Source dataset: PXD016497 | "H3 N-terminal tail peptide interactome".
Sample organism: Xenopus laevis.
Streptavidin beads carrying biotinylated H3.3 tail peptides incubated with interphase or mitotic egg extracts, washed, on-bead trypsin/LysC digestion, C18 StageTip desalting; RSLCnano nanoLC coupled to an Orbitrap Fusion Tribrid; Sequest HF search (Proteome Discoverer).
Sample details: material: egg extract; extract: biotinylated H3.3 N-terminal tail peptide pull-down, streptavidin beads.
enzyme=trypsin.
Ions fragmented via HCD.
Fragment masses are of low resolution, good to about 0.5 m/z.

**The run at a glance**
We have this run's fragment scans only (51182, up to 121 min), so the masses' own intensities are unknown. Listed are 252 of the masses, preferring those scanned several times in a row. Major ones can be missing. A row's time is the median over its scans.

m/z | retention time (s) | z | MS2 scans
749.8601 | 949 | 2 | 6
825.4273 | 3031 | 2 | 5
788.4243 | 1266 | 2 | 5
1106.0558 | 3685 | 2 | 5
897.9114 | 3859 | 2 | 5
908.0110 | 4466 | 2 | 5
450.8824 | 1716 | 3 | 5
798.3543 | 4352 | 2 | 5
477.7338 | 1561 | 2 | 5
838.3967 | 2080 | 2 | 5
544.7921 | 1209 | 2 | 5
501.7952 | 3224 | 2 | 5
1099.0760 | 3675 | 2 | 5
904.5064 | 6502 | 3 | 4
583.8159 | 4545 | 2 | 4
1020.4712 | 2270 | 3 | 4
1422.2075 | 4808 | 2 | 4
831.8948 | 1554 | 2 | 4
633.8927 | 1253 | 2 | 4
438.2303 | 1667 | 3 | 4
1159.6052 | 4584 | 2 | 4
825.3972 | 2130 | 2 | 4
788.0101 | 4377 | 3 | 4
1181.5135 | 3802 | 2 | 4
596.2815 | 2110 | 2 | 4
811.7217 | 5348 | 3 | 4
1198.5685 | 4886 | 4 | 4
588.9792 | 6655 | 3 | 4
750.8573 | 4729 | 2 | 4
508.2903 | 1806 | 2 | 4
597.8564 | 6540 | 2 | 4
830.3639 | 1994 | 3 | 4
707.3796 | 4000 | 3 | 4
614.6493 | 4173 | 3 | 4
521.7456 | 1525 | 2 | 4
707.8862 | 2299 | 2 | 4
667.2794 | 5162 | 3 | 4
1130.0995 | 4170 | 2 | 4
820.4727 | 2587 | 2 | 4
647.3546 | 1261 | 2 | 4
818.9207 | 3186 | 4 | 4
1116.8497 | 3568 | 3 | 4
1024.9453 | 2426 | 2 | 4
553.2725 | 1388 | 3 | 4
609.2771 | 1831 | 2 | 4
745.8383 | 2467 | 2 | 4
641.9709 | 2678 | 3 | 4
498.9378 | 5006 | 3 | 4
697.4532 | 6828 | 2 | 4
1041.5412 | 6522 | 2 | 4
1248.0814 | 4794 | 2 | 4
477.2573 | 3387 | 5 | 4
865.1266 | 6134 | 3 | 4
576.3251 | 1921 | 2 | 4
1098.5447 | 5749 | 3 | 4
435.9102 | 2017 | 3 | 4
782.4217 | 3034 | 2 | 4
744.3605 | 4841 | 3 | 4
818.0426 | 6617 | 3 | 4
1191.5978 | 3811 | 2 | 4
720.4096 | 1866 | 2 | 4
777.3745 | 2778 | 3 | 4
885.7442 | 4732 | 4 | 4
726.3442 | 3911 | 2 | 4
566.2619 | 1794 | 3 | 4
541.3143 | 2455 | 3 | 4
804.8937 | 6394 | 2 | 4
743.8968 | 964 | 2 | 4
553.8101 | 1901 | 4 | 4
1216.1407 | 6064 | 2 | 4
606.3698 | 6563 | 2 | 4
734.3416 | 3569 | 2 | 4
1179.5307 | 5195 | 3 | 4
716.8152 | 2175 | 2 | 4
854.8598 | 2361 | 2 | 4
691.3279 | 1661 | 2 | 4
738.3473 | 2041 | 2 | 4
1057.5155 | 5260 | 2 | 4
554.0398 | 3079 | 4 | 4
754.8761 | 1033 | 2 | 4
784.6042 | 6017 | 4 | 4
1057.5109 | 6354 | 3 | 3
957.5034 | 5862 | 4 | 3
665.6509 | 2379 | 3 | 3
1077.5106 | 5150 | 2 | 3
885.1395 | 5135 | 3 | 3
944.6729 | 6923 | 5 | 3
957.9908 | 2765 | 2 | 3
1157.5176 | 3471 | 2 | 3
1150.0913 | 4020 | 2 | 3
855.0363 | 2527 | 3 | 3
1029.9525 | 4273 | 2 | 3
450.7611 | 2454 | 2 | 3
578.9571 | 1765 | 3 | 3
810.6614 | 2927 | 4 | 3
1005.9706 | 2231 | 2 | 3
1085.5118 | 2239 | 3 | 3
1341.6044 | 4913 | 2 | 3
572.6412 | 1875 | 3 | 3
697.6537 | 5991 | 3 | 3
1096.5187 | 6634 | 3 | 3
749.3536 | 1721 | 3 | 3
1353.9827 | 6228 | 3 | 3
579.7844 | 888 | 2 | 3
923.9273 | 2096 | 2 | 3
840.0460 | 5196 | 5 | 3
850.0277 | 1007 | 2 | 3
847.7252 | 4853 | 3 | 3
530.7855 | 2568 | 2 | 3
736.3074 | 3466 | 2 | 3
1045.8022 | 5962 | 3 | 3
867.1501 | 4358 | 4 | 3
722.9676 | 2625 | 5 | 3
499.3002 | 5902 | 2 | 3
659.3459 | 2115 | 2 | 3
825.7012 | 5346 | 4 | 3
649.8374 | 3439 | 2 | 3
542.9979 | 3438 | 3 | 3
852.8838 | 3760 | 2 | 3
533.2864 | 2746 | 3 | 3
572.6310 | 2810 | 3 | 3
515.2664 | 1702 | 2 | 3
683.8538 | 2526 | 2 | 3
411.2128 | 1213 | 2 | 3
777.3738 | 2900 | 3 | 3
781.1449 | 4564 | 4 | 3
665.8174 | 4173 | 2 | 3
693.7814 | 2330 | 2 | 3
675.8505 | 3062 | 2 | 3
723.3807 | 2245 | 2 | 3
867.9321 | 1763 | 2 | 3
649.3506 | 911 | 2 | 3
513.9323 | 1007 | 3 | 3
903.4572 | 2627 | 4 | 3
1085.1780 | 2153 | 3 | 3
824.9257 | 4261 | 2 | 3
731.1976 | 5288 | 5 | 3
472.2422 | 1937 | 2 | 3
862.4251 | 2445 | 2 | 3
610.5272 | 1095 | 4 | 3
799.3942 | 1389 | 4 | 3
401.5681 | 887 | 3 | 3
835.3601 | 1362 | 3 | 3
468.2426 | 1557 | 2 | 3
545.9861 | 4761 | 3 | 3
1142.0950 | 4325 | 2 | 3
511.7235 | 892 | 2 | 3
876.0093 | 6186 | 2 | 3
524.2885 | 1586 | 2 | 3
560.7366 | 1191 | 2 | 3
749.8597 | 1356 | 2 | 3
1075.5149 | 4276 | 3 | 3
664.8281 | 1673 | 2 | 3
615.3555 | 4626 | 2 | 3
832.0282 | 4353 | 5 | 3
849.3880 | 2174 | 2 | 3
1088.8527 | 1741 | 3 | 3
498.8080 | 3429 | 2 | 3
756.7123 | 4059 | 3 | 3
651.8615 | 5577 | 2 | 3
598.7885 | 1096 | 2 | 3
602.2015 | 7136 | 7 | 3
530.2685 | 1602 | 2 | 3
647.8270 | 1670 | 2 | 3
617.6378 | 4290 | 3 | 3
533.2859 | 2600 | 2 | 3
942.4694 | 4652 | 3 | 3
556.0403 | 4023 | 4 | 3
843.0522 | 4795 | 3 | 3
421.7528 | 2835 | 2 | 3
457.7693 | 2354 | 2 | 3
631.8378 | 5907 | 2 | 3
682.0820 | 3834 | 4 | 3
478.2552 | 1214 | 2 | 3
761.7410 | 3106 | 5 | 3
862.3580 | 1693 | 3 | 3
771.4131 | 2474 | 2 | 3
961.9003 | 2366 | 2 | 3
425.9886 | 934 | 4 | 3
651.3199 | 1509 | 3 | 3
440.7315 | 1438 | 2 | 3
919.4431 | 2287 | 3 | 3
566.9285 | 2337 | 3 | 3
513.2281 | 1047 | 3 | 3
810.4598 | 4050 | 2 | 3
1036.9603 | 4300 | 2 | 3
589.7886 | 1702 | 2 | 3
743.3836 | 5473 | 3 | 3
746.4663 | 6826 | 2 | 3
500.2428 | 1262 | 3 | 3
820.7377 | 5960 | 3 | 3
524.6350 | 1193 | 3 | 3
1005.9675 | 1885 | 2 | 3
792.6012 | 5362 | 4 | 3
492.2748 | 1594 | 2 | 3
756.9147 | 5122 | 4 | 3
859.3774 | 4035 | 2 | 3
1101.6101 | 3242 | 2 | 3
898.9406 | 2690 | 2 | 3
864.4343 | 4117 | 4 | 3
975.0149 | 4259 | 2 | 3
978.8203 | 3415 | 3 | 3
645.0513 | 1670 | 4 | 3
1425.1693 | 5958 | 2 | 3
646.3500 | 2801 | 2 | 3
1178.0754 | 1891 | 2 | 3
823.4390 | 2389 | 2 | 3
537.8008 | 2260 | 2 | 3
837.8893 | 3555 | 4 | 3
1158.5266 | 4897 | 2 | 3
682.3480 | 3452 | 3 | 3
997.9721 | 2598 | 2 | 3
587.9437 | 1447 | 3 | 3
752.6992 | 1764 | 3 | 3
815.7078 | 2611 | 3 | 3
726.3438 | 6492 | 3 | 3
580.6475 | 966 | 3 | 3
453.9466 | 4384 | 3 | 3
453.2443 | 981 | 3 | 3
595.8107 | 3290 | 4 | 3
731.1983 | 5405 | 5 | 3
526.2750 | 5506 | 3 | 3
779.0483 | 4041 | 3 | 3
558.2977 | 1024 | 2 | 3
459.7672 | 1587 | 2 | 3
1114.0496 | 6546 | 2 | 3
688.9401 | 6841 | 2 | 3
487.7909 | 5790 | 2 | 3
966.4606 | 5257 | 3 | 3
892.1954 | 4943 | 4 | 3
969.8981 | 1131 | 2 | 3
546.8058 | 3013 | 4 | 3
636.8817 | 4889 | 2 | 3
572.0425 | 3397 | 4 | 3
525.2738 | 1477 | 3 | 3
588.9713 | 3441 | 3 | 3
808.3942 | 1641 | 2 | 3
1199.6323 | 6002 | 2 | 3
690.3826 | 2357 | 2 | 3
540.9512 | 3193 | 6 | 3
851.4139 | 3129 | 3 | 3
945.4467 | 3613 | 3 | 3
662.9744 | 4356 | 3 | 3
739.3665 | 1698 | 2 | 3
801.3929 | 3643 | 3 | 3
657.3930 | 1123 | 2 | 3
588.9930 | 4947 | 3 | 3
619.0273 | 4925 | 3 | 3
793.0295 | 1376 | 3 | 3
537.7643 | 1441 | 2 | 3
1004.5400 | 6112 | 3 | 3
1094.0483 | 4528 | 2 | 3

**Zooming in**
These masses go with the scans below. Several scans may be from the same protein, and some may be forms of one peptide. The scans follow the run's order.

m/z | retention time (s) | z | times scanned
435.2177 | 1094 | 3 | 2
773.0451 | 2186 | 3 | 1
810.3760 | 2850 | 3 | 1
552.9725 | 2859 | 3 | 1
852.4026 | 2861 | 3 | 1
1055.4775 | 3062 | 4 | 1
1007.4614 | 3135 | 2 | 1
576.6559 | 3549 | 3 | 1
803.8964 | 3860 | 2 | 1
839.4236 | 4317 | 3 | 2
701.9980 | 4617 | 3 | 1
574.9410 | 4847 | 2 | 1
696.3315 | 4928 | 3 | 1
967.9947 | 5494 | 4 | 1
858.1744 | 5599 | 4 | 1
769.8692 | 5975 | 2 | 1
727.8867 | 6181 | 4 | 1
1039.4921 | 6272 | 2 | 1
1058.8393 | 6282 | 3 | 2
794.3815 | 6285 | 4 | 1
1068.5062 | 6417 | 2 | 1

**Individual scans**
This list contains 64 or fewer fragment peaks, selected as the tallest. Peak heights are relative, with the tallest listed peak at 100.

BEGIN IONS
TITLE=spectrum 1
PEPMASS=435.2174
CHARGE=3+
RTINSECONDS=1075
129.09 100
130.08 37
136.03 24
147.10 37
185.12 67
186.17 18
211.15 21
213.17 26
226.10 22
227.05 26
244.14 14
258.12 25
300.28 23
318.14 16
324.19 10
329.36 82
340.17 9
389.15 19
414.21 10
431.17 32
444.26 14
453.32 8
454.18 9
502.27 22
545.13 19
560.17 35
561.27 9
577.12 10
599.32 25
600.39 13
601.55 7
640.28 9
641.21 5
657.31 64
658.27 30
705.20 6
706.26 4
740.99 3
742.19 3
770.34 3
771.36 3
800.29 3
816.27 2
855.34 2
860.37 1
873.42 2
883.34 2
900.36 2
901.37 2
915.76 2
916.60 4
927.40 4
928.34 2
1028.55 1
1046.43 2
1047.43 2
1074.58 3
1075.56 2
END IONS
Candidate: EQEGRGESARGK
ID confidence: uncertain
Runners-up: DKSLTPEEQEK - outside chance
The fragments do not clearly separate these candidates.
Protein: Uncharacterized protein (XELAEV_18045797mg, A0A974H503), if the peptide is right
Peak assignments for the leading candidate:
129.09	y1-H2O
147.10	y1
258.12	b2
324.19	y6++
329.36	b6++
414.21	y4-NH3
431.17	y4
444.26	b4
657.31	b6
658.27	b6 13C
873.42	b8
927.40	b9-NH3
928.34	b9-NH3 13C

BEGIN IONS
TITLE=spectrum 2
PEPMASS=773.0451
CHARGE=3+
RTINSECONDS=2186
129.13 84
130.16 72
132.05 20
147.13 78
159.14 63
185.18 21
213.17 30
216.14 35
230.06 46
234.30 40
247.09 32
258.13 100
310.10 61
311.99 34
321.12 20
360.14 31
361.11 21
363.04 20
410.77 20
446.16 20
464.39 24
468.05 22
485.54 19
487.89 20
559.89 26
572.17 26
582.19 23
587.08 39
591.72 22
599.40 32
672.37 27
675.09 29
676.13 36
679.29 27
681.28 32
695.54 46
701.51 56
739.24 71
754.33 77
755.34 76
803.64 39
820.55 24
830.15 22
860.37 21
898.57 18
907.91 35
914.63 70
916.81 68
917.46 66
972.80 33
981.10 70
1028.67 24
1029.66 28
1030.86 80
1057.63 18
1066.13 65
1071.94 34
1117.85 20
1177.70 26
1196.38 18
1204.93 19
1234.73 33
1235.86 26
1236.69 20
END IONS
Candidate: WAVQNLEDGARGNGAVSQTESK
ID confidence: secure
Protein: Cullin-9 (XELAEV_18026429mg, A0A974HIR8)
Peak assignments:
129.13	y1-H2O
147.13	y1
159.14	Imm-W
230.06	a2
234.30	y2
258.13	b2
363.04	y3
446.16	y4-H2O
464.39	y4
582.19	b5-NH3
599.40	b5
672.37	y14-H2O++
679.29	y6
681.28	y14++
739.24	y15++
803.64	y16++
860.37	y17++
916.81	y18++
981.10	y19++
1030.86	y20++
1066.13	y21++

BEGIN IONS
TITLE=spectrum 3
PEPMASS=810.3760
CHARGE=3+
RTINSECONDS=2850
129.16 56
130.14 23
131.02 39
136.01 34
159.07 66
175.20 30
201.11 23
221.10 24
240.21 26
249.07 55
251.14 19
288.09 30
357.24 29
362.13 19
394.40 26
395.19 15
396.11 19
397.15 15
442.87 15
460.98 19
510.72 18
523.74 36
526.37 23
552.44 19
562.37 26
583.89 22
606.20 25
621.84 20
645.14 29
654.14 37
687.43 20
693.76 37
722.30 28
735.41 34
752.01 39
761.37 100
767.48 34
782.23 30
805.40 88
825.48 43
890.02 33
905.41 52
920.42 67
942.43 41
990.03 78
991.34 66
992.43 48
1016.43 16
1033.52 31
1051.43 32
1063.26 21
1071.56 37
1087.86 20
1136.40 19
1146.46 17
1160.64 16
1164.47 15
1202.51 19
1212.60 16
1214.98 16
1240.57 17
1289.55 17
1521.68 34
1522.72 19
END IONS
Candidate: SAEYSIEKPMEIMDQDKQMR
ID confidence: secure
Protein: Intracellular hyaluronan-binding protein 4.S (habp4.S, Q6NRY1)
Peak assignments:
131.02	a2
136.01	Imm-Y
159.07	b2
175.20	y1
288.09	b3
460.98	y7++
526.37	y8++
562.37	y4
761.37	y12++
805.40	y6
825.48	y13++
890.02	y14++
920.42	y7
990.03	y16++
1051.43	y8
1071.56	y17++
1136.40	b10 or y18++
1146.46	y9-H2O
1164.47	y9
1521.68	y12
1522.72	y12 13C

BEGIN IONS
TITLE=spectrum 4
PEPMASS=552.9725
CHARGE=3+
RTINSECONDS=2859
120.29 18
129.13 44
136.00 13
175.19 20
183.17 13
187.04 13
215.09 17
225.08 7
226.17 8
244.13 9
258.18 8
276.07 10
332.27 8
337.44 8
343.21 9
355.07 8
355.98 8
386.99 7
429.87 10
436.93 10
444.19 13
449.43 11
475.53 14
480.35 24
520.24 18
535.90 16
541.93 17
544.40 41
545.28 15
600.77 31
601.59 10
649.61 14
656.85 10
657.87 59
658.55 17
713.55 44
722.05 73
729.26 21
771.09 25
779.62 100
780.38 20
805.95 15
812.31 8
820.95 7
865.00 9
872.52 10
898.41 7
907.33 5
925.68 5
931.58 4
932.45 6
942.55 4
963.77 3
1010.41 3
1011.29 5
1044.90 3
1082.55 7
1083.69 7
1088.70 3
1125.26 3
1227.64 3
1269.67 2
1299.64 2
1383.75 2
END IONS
Candidate: VDQNLQTALELTRR
ID confidence: secure
Protein: Importin 7 S homeolog isoform X1 (ipo7.S, A0A8J0V8W0)
Peak assignments:
175.19	y1
187.04	a2
215.09	b2
343.21	b3
429.87	y7++
480.35	y8++
520.24	y13+++
544.40	y9++
600.77	y10++
657.87	y11++
722.05	y12++
779.62	y13++
942.55	y8-NH3

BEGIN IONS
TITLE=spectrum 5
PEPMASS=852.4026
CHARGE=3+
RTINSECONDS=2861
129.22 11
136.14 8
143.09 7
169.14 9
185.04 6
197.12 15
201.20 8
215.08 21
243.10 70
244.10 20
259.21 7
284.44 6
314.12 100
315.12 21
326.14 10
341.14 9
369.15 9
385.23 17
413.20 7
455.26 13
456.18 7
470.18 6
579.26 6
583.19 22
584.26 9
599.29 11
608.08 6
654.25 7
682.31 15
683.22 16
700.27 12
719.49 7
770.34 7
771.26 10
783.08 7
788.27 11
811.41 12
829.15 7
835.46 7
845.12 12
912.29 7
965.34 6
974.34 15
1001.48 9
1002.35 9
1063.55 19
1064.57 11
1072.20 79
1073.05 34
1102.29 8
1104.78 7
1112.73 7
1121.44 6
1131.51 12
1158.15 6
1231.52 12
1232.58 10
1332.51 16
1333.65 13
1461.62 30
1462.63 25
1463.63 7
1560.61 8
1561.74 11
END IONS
Candidate: IEAVPVEEQVETTETEATEEHGK
ID confidence: secure
Protein: Intracellular hyaluronan-binding protein 4.S (habp4.S, Q6NRY1)
Peak assignments:
215.08	a2
243.10	b2
314.12	b3
341.14	y3
385.23	a4
413.20	b4
470.18	y4
599.29	y5
682.31	y6-H2O
683.22	y6-NH3
700.27	y6
771.26	y7
845.12	y15++
974.34	y17++
1001.48	y9
1072.20	y19++
1121.44	y20++
1231.52	y11
1232.58	y11 13C
1332.51	y12
1333.65	y12 13C
1461.62	y13
1462.63	y13 13C
1560.61	y14

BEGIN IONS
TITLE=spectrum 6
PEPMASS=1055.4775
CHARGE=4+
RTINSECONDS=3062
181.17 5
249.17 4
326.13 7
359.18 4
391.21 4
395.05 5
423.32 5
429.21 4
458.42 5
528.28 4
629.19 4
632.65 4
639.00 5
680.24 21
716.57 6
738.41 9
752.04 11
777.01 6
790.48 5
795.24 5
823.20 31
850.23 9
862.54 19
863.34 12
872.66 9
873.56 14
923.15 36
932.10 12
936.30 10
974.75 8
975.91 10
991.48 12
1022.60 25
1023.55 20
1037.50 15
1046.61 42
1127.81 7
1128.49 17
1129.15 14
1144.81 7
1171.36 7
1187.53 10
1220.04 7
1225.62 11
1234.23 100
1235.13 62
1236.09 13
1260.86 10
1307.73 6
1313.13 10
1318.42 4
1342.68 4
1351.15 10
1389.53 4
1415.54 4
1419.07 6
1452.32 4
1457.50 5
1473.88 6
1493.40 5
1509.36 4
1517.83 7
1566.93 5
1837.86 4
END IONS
Candidate: TFRGGQNTPVESDESFPDYSGSDNSGEPRDQQVLYPSR
ID confidence: probable
Protein: Interleukin-1 receptor-associated kinase 1 isoform X1 (irak1.L, A0A8J0U7L3)
Peak assignments:
249.17	b2
359.18	y3
680.24	y11++
716.57	y6-H2O
823.20	y22+++
862.54	y7 or b8
873.56	y15++
974.75	y17++
1037.50	y19-H2O++
1046.61	y19++
1128.49	y20++
1187.53	b11
1234.23	y22++
1307.73	y23++
1351.15	y24++
1389.53	b13
1415.54	y25++

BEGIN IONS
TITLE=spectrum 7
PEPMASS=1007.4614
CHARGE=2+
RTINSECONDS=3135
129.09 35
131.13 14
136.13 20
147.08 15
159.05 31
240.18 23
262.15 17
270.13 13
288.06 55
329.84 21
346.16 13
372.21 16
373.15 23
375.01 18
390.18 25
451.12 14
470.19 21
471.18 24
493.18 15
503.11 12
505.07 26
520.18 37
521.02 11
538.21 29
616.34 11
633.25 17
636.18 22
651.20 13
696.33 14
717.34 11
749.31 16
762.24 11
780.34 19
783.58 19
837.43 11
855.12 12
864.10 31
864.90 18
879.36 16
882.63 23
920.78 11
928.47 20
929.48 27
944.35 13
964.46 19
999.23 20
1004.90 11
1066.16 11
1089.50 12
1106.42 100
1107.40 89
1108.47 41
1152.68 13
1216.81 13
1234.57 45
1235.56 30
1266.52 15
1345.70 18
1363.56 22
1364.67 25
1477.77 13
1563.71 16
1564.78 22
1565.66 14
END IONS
Relative to scan 3, the neutral mass is about 415.20 Da lighter. Recurring here: that scan's b2 and b3. Shifted by that mass: scan 3's y4 to 147.08 (y1 here), y6 to 390.18 (y3 here), y8 to 636.18 (y5 here), y9 to 749.31 (y6 here), y12 to 1106.42 (y9 here).
Candidate: SAEYSIEKPMEIMDQDK
ID confidence: secure
Protein: Intracellular hyaluronan-binding protein 4.S (habp4.S, Q6NRY1)
Peak assignments:
129.09	y1-H2O
131.13	a2
136.13	Imm-Y
147.08	y1
159.05	b2
262.15	y2
270.13	b3-H2O
288.06	b3
372.21	y3-H2O
373.15	y3-NH3
390.18	y3
451.12	b4
505.07	y4 or y8++
520.18	b5-H2O
521.02	b5-H2O 13C
538.21	b5
633.25	b6-H2O
636.18	y5
651.20	b6
749.31	y6
762.24	b7-H2O
780.34	b7
864.10	y14++
928.47	y15++
1106.42	y9
1107.40	y9 13C
1234.57	y10
1235.56	y10 13C
1363.56	y11
1563.71	y13

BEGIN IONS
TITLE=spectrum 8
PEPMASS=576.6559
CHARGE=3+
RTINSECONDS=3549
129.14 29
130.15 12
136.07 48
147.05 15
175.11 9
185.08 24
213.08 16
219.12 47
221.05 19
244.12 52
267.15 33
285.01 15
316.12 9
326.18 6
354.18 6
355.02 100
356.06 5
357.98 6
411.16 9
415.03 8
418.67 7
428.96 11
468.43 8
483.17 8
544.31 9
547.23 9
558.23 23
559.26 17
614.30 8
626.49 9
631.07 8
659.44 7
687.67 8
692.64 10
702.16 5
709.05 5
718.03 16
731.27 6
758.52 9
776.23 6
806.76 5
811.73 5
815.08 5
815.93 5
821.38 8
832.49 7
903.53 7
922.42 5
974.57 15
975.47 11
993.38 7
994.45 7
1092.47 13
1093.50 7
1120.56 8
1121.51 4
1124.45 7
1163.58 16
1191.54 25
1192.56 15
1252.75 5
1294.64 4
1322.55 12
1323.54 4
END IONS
Candidate: VLIDEAIAATDAERIK
ID confidence: probable
Protein: Serine--tRNA ligase, cytoplasmic (sars1.S, A0A1L8H748)
Peak assignments:
129.14	y1-H2O
147.05	y1
185.08	a2
213.08	b2
221.05	b4++
326.18	b3
468.43	y13+++
544.31	y10++
702.16	y13++
731.27	y6
758.52	y14++
815.08	y15++
832.49	y7
903.53	y8
974.57	y9
975.47	y9 13C
1294.64	b13-H2O

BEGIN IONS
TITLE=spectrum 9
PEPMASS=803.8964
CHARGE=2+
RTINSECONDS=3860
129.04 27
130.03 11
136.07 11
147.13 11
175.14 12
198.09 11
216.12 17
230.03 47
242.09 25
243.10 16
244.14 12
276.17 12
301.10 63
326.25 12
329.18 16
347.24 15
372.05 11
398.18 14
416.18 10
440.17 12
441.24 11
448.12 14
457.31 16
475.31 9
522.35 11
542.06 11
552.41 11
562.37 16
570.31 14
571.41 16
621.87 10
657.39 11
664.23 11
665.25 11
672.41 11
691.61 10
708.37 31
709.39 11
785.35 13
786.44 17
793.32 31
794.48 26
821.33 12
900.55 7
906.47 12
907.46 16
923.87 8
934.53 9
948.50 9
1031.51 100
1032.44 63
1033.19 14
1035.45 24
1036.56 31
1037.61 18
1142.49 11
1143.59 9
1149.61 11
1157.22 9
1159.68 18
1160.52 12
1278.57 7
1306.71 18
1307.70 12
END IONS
Candidate: NDAFQPLIGESYPR
ID confidence: secure
Protein: 5,6-dihydroxyindole-2-carboxylic acid oxidase (tyrp1.L, Q7ZYE8)
Peak assignments:
136.07	Imm-Y
175.14	y1
230.03	b2
301.10	b3
448.12	b4
522.35	y4
708.37	y6
709.39	y6 13C
786.44	b7
821.33	y7
934.53	y8
1031.51	y9
1032.44	y9 13C
1142.49	y10-NH3
1143.59	y10-NH3 13C
1159.68	y10
1160.52	y10 13C
1306.71	y11
1307.70	y11 13C

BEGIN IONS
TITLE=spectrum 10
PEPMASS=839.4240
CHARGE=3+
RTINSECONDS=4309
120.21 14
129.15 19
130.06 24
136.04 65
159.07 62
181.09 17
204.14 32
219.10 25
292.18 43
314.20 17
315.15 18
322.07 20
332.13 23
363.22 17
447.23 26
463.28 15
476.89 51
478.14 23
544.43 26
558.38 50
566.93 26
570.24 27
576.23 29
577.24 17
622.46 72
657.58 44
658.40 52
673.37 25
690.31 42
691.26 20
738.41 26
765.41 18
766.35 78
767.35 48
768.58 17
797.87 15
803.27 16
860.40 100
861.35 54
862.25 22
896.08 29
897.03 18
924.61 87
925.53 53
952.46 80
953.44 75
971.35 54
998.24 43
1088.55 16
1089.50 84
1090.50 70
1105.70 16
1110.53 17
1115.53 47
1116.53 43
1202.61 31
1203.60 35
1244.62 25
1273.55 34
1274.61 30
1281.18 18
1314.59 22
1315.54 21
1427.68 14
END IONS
Candidate: LQGRDPVWYQALTQGLNEDQGK
ID confidence: secure
Protein: Importin 7 S homeolog isoform X1 (ipo7.S, A0A8J0V8W0)
Peak assignments:
129.15	y1-H2O
130.06	y1-NH3
136.04	Imm-Y
159.07	Imm-W
204.14	y2
314.20	y3-H2O
315.15	y3-NH3
332.13	y3
447.23	y4
476.89	b8++
558.38	b9++
570.24	b5
576.23	y5
622.46	b10++
657.58	b11++
690.31	y6
691.26	y6 13C
738.41	a7
766.35	b7
767.35	b7 13C
803.27	y7
860.40	y8
861.35	y8 13C
952.46	b8
1089.50	y10
1090.50	y10 13C
1115.53	b9
1202.61	y11
1273.55	y12
1274.61	y12 13C
1314.59	b11
1315.54	b11 13C
1427.68	b12

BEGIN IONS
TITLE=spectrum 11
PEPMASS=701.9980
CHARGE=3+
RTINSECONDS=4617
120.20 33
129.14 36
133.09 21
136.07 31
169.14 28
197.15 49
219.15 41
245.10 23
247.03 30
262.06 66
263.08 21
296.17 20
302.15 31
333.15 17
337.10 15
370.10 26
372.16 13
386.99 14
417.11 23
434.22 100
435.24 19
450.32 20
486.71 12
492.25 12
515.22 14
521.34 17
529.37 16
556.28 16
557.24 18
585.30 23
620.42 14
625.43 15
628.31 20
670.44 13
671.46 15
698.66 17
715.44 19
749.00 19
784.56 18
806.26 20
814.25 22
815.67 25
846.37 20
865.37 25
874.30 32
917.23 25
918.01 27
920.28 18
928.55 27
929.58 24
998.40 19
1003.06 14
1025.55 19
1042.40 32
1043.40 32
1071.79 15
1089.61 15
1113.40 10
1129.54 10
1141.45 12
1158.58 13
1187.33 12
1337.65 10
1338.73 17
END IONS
Candidate: FNAPVVPSSFHFGNPAPGM[+15.9949]N at M+1
ID confidence: probable
Protein: Importin 7 S homeolog isoform X1 (ipo7.S, A0A8J0V8W0)
Peak assignments:
120.20	Imm-F
133.09	y1
245.10	b2-NH3
262.06	b2 or y2-H2O
333.15	b3
337.10	y3
417.11	y4-NH3
434.22	y4
435.24	y4 13C
529.37	b5 or y10++
585.30	y6-NH3
628.31	b6
920.28	y9

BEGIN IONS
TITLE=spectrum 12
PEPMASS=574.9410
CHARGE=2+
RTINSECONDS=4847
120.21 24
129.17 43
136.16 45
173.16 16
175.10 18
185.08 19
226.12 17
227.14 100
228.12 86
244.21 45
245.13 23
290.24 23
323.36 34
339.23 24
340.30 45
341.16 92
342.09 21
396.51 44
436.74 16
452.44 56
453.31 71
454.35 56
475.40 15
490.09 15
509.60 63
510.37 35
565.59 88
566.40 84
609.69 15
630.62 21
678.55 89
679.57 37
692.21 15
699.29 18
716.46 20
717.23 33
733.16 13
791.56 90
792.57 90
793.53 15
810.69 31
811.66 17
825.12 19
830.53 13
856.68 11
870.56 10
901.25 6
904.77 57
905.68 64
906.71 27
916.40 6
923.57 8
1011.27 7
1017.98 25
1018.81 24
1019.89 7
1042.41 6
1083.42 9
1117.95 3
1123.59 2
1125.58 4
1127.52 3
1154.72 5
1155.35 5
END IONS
Candidate: not identified

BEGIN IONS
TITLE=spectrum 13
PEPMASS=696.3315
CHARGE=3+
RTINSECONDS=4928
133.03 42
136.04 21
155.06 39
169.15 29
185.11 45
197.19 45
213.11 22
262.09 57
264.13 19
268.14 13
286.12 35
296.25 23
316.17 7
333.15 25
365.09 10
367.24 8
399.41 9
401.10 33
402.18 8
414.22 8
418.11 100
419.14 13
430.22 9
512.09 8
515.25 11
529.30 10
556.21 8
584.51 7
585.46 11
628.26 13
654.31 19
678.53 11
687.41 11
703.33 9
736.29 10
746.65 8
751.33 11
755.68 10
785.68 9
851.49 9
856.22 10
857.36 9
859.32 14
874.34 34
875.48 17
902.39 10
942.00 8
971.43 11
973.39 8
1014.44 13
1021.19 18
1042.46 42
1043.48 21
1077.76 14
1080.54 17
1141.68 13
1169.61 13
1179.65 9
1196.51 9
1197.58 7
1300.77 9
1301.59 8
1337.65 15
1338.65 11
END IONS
Candidate: FNAPVVPSSFHFGNPAPGMN
ID confidence: probable
Protein: Importin 7 S homeolog isoform X1 (ipo7.S, A0A8J0V8W0)
Peak assignments:
133.03	y1
262.09	b2
264.13	y2
316.17	b3-NH3
333.15	b3
401.10	y4-NH3
402.18	y4-NH3 13C
418.11	y4
419.14	y4 13C
430.22	b4
529.30	b5
628.26	b6
751.33	b14++

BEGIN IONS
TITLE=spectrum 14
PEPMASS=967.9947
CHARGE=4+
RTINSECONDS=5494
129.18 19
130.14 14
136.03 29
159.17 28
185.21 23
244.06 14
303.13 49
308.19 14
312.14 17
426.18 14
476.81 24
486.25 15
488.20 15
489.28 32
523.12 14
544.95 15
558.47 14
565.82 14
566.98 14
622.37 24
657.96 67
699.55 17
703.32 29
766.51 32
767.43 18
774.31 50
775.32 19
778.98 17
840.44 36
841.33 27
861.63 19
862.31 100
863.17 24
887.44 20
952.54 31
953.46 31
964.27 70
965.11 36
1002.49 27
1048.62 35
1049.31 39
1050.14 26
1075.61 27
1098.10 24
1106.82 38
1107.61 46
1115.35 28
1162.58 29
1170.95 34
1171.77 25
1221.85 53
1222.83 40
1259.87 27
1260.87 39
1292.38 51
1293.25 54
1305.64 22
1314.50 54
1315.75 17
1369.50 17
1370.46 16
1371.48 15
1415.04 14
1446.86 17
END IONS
Relative to scan 10, this peptide measures about 1352.70 Da heavier. The peaks in common include that scan's b7, b8, b8++, b9, b9++, b11 and b11++.
Candidate: LQGRDPVWYQALTQGLNEDQGKQLQDIATLADQR
ID confidence: secure
Protein: Importin 7 S homeolog isoform X1 (ipo7.S, A0A8J0V8W0)
Peak assignments:
136.03	Imm-Y
159.17	Imm-W
303.13	y2
476.81	b8++
489.28	y4
558.47	b9++
565.82	y10++
622.37	b10++ or y11++
657.96	b11++
703.32	y6
766.51	b7
767.43	b7 13C
774.31	y7
775.32	y7 13C
778.98	y14++
887.44	y8
952.54	b8
1002.49	y9
1098.10	y20-H2O++
1106.82	y20++
1115.35	b9
1170.95	y21++
1221.85	y22++
1314.50	b11

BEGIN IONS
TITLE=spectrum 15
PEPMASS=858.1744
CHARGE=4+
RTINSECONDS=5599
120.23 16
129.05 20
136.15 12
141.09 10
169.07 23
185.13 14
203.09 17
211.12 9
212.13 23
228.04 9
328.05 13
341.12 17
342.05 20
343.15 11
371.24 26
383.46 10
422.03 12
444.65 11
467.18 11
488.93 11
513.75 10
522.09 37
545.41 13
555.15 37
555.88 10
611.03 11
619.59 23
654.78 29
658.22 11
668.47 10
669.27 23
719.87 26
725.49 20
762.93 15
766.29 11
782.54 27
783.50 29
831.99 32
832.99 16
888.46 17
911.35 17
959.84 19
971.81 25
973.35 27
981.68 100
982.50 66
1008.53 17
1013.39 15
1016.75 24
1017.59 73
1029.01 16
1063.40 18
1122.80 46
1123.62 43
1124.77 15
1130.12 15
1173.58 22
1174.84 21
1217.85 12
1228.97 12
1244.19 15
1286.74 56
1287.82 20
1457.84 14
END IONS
Candidate: VRREEAFPHDVINVLADAPNPDDPEDFPALA
ID confidence: probable
Protein: Intracellular hyaluronan-binding protein 4.S (habp4.S, Q6NRY1)
Peak assignments:
120.23	Imm-F
185.13	y2-H2O
203.09	y2
228.04	a2
371.24	y4
444.65	b7++
619.59	b10++
654.78	b17+++
725.49	b12++
782.54	b13++
831.99	b14++
888.46	b7 or b15++
971.81	b26+++
981.68	b17++
1122.80	b20++
1228.97	b22++

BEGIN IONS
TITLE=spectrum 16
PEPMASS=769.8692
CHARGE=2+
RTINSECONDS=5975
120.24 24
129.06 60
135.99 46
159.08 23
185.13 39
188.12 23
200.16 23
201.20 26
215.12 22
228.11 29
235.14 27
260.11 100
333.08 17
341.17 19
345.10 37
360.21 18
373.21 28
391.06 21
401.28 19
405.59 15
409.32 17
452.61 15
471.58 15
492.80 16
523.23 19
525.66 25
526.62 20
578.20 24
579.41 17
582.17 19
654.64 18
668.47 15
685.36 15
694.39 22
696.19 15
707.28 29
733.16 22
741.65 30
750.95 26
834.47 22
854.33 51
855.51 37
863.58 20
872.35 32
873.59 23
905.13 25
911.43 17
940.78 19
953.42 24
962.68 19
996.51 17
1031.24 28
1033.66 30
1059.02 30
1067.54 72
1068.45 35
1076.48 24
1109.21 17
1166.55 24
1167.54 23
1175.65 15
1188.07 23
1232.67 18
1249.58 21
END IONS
Candidate: SGDIVNVFENMWK
ID confidence: secure
Protein: Interferon-induced very large GTPase 1 isoform X1 (LOC108703954, A0A8J0U687)
Peak assignments:
129.06	y1-H2O
159.08	Imm-W
260.11	b3
333.08	y2
345.10	a4
373.21	b4
578.20	y4
685.36	b7
707.28	y5
854.33	y6
953.42	y7
1067.54	y8
1068.45	y8 13C
1166.55	y9

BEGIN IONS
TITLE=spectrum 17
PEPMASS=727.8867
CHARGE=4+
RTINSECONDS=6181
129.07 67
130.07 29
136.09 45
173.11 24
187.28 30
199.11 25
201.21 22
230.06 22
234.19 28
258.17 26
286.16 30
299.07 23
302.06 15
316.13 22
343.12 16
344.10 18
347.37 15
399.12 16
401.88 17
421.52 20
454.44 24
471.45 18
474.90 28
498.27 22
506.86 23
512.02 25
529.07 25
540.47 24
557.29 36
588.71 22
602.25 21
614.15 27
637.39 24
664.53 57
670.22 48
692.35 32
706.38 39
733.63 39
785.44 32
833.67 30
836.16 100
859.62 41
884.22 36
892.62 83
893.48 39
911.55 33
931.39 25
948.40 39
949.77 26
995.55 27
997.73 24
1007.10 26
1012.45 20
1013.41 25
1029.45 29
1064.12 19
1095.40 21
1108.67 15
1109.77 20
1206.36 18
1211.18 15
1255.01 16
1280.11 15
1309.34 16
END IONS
Candidate: ISDLQLLNDLLTLEGLQHADQTDKSK
ID confidence: probable
Protein: Cullin-9 (XELAEV_18026429mg, A0A974HIR8)
Peak assignments:
129.07	y1-H2O
173.11	a2
201.21	b2
234.19	y2
316.13	b3
557.29	b5
664.53	y12++
706.38	y6
785.44	y14++
836.16	y15++
995.55	b9-NH3
1012.45	b9 or y9-NH3
1029.45	y9
1108.67	b10-NH3

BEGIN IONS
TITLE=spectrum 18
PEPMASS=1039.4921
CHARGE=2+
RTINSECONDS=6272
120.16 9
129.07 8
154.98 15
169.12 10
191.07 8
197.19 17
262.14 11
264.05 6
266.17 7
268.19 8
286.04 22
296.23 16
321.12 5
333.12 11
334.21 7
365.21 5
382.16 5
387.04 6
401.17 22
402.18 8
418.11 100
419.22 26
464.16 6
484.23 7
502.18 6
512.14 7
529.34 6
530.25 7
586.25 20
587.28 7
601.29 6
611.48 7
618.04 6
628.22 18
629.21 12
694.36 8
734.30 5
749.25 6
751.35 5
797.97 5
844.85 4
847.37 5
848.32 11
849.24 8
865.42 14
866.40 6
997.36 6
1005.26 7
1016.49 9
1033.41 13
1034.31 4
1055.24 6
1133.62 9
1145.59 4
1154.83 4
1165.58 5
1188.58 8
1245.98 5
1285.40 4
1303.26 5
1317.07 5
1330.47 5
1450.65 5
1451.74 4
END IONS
Candidate: FNAPVVPSTFNFGNPAPGMN
ID confidence: probable
Protein: a variant or close relative of Importin 7 S homeolog isoform X1 (ipo7.S, A0A8J0V8W0)
Peak assignments:
262.14	b2
264.05	y2
321.12	y3
333.12	b3
401.17	y4-NH3
418.11	y4
419.22	y4 13C
512.14	b5-NH3
529.34	b5
586.25	y6
587.28	y6 13C
628.22	b6
1165.58	y11
1450.65	y14
1451.74	y14 13C

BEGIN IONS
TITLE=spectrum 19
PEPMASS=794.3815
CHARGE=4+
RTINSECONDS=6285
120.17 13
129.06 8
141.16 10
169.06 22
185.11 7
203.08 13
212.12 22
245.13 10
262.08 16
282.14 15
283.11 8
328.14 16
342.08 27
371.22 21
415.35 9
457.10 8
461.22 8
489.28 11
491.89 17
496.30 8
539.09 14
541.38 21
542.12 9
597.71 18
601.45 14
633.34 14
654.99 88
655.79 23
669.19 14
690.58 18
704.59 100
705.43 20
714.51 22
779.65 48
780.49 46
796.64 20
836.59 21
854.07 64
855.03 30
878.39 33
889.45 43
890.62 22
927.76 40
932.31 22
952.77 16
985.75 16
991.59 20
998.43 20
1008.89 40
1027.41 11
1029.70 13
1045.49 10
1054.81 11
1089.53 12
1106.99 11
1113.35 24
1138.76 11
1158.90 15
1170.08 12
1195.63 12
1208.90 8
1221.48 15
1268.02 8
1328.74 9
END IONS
Compared with scan 15, this peptide measures about 255.17 Da lighter. The peaks in common include scan 15's y2 and y4. Moved by the same mass, divided by the ion's charge: scan 15's b10++ to 491.89 (b8++ here), b12++ to 597.71 (b10++ here), b13++ to 654.99 (b11++ here), b14++ to 704.59 (b12++ here), b17++ to 854.07 (b15++ here).
Candidate: REEAFPHDVINVLADAPNPDDPEDFPALA
ID confidence: secure
Protein: Intracellular hyaluronan-binding protein 4.S (habp4.S, Q6NRY1)
Peak assignments:
120.17	Imm-F
129.06	a1
185.11	y2-H2O
203.08	y2
371.22	y4
415.35	b3
491.89	b8++
541.38	b9++
597.71	b10++
633.34	y6 or b5
654.99	b11++
704.59	b12++
796.64	b14++
854.07	b15++
889.45	b16++
1089.53	y10
1158.90	b21++

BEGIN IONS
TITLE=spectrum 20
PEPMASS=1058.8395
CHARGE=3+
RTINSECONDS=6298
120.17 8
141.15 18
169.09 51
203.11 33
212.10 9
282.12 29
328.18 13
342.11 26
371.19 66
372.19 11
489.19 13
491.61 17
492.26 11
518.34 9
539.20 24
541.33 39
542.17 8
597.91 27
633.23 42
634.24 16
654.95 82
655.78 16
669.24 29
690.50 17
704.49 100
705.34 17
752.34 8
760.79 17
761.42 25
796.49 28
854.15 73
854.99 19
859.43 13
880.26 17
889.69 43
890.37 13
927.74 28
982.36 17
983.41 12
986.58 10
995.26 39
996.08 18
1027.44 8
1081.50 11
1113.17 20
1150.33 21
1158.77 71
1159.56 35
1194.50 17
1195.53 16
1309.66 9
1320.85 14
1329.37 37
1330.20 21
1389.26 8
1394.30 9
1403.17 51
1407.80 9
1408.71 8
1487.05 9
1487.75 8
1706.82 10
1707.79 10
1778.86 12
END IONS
The same neutral mass as scan 19, in a different charge state and at about the same time. The peaks in common include scan 19's b11++, b12++, b14++, b15++, b16++, b21++, y2 and y4.
Candidate: REEAFPHDVINVLADAPNPDDPEDFPALA
ID confidence: secure
Protein: Intracellular hyaluronan-binding protein 4.S (habp4.S, Q6NRY1)
Peak assignments:
120.17	Imm-F
203.11	y2
371.19	y4
372.19	y4 13C
491.61	b8++
518.34	y5
541.33	b9++
597.91	b10++
633.23	y6 or b5
654.95	b11++
704.49	b12++
760.79	b13++
796.49	b14++
854.15	b15++
859.43	y8
889.69	b16++
982.36	b8
983.41	b8 13C
995.26	b18++
1081.50	b9
1158.77	b21++
1194.50	b10
1195.53	b10 13C
1329.37	b24++
1407.80	b12
1408.71	b12 13C
1487.05	b27++
1706.82	b15
1707.79	b15 13C

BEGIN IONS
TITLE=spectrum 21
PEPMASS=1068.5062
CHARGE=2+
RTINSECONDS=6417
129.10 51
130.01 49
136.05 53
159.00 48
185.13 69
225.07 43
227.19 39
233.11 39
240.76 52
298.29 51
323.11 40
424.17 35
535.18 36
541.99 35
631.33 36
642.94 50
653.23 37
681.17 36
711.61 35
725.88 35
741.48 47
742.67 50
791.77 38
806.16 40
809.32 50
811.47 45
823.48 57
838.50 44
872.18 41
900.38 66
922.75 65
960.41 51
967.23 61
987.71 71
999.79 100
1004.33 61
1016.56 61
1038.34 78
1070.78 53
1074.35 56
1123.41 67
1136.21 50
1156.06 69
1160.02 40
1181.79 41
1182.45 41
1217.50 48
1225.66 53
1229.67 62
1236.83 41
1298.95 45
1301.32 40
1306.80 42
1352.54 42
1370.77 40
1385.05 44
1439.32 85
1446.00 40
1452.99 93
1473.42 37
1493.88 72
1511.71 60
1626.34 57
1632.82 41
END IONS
Candidate: KTFSNAWSTNQSMNLNHR
ID confidence: probable
Protein: Sodium channel regulatory subunit beta-1 (XELAEV_18038042mg, A0A974HAS1)
Peak assignments:
159.00	Imm-W
631.33	b6-H2O
653.23	y5
1301.32	y11
1352.54	b12

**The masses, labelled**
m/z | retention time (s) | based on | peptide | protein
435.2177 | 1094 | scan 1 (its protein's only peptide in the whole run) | EQEGRGESARGK (only a guess) | Uncharacterized protein (A0A974H503), if the peptide is right (rests on one peptide)
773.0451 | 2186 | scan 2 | WAVQNLEDGARGNGAVSQTESK | Cullin-9 (A0A974HIR8)
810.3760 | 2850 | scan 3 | SAEYSIEKPMEIMDQDKQMR | habp4.S
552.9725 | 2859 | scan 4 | VDQNLQTALELTRR | ipo7.S
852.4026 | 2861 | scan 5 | IEAVPVEEQVETTETEATEEHGK | habp4.S
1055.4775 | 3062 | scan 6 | TFRGGQNTPVESDESFPDYSGSDNSGEPRDQQVLYPSR | irak1.L
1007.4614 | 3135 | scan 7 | SAEYSIEKPMEIMDQDK | habp4.S
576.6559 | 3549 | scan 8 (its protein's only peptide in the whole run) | VLIDEAIAATDAERIK | sars1.S (rests on one peptide)
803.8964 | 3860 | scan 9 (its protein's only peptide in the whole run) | NDAFQPLIGESYPR | tyrp1.L (rests on one peptide)
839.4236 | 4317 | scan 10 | LQGRDPVWYQALTQGLNEDQGK | ipo7.S
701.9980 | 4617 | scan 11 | FNAPVVPSSFHFGNPAPGM[+15.9949]N at M+1 | ipo7.S
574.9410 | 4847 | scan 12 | not assigned | -
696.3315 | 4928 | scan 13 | FNAPVVPSSFHFGNPAPGMN | ipo7.S
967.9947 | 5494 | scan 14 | LQGRDPVWYQALTQGLNEDQGKQLQDIATLADQR | ipo7.S
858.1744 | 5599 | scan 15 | VRREEAFPHDVINVLADAPNPDDPEDFPALA | habp4.S
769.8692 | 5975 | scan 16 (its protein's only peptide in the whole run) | SGDIVNVFENMWK | Interferon-induced very large GTPase 1 isoform X1 (A0A8J0U687) (rests on one peptide)
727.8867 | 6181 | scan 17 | ISDLQLLNDLLTLEGLQHADQTDKSK | Cullin-9 (A0A974HIR8)
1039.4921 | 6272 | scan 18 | FNAPVVPSTFNFGNPAPGMN | a variant or close relative of ipo7.S
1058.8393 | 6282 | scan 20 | REEAFPHDVINVLADAPNPDDPEDFPALA | habp4.S
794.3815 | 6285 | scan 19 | REEAFPHDVINVLADAPNPDDPEDFPALA | habp4.S
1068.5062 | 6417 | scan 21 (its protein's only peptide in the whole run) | KTFSNAWSTNQSMNLNHR | Sodium channel regulatory subunit beta-1 (A0A974HAS1) (rests on one peptide)

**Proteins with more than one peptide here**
- Scans 2 and 17: 2 peptides of Cullin-9 (XELAEV_18026429mg, A0A974HIR8). These scans cover residues 48-69 and 622-647 of its 2503 residues.
- Scans 3, 5, 7, 15, 19 and 20: 5 peptides of Intracellular hyaluronan-binding protein 4.S (habp4.S, Q6NRY1). These scans cover residues 140-159, 225-247 and 349-379 of its 379 residues.
- Scans 4, 10, 11, 13, 14 and 18: 5 peptides of Importin 7 S homeolog isoform X1 (ipo7.S, A0A8J0V8W0) or of its close relatives.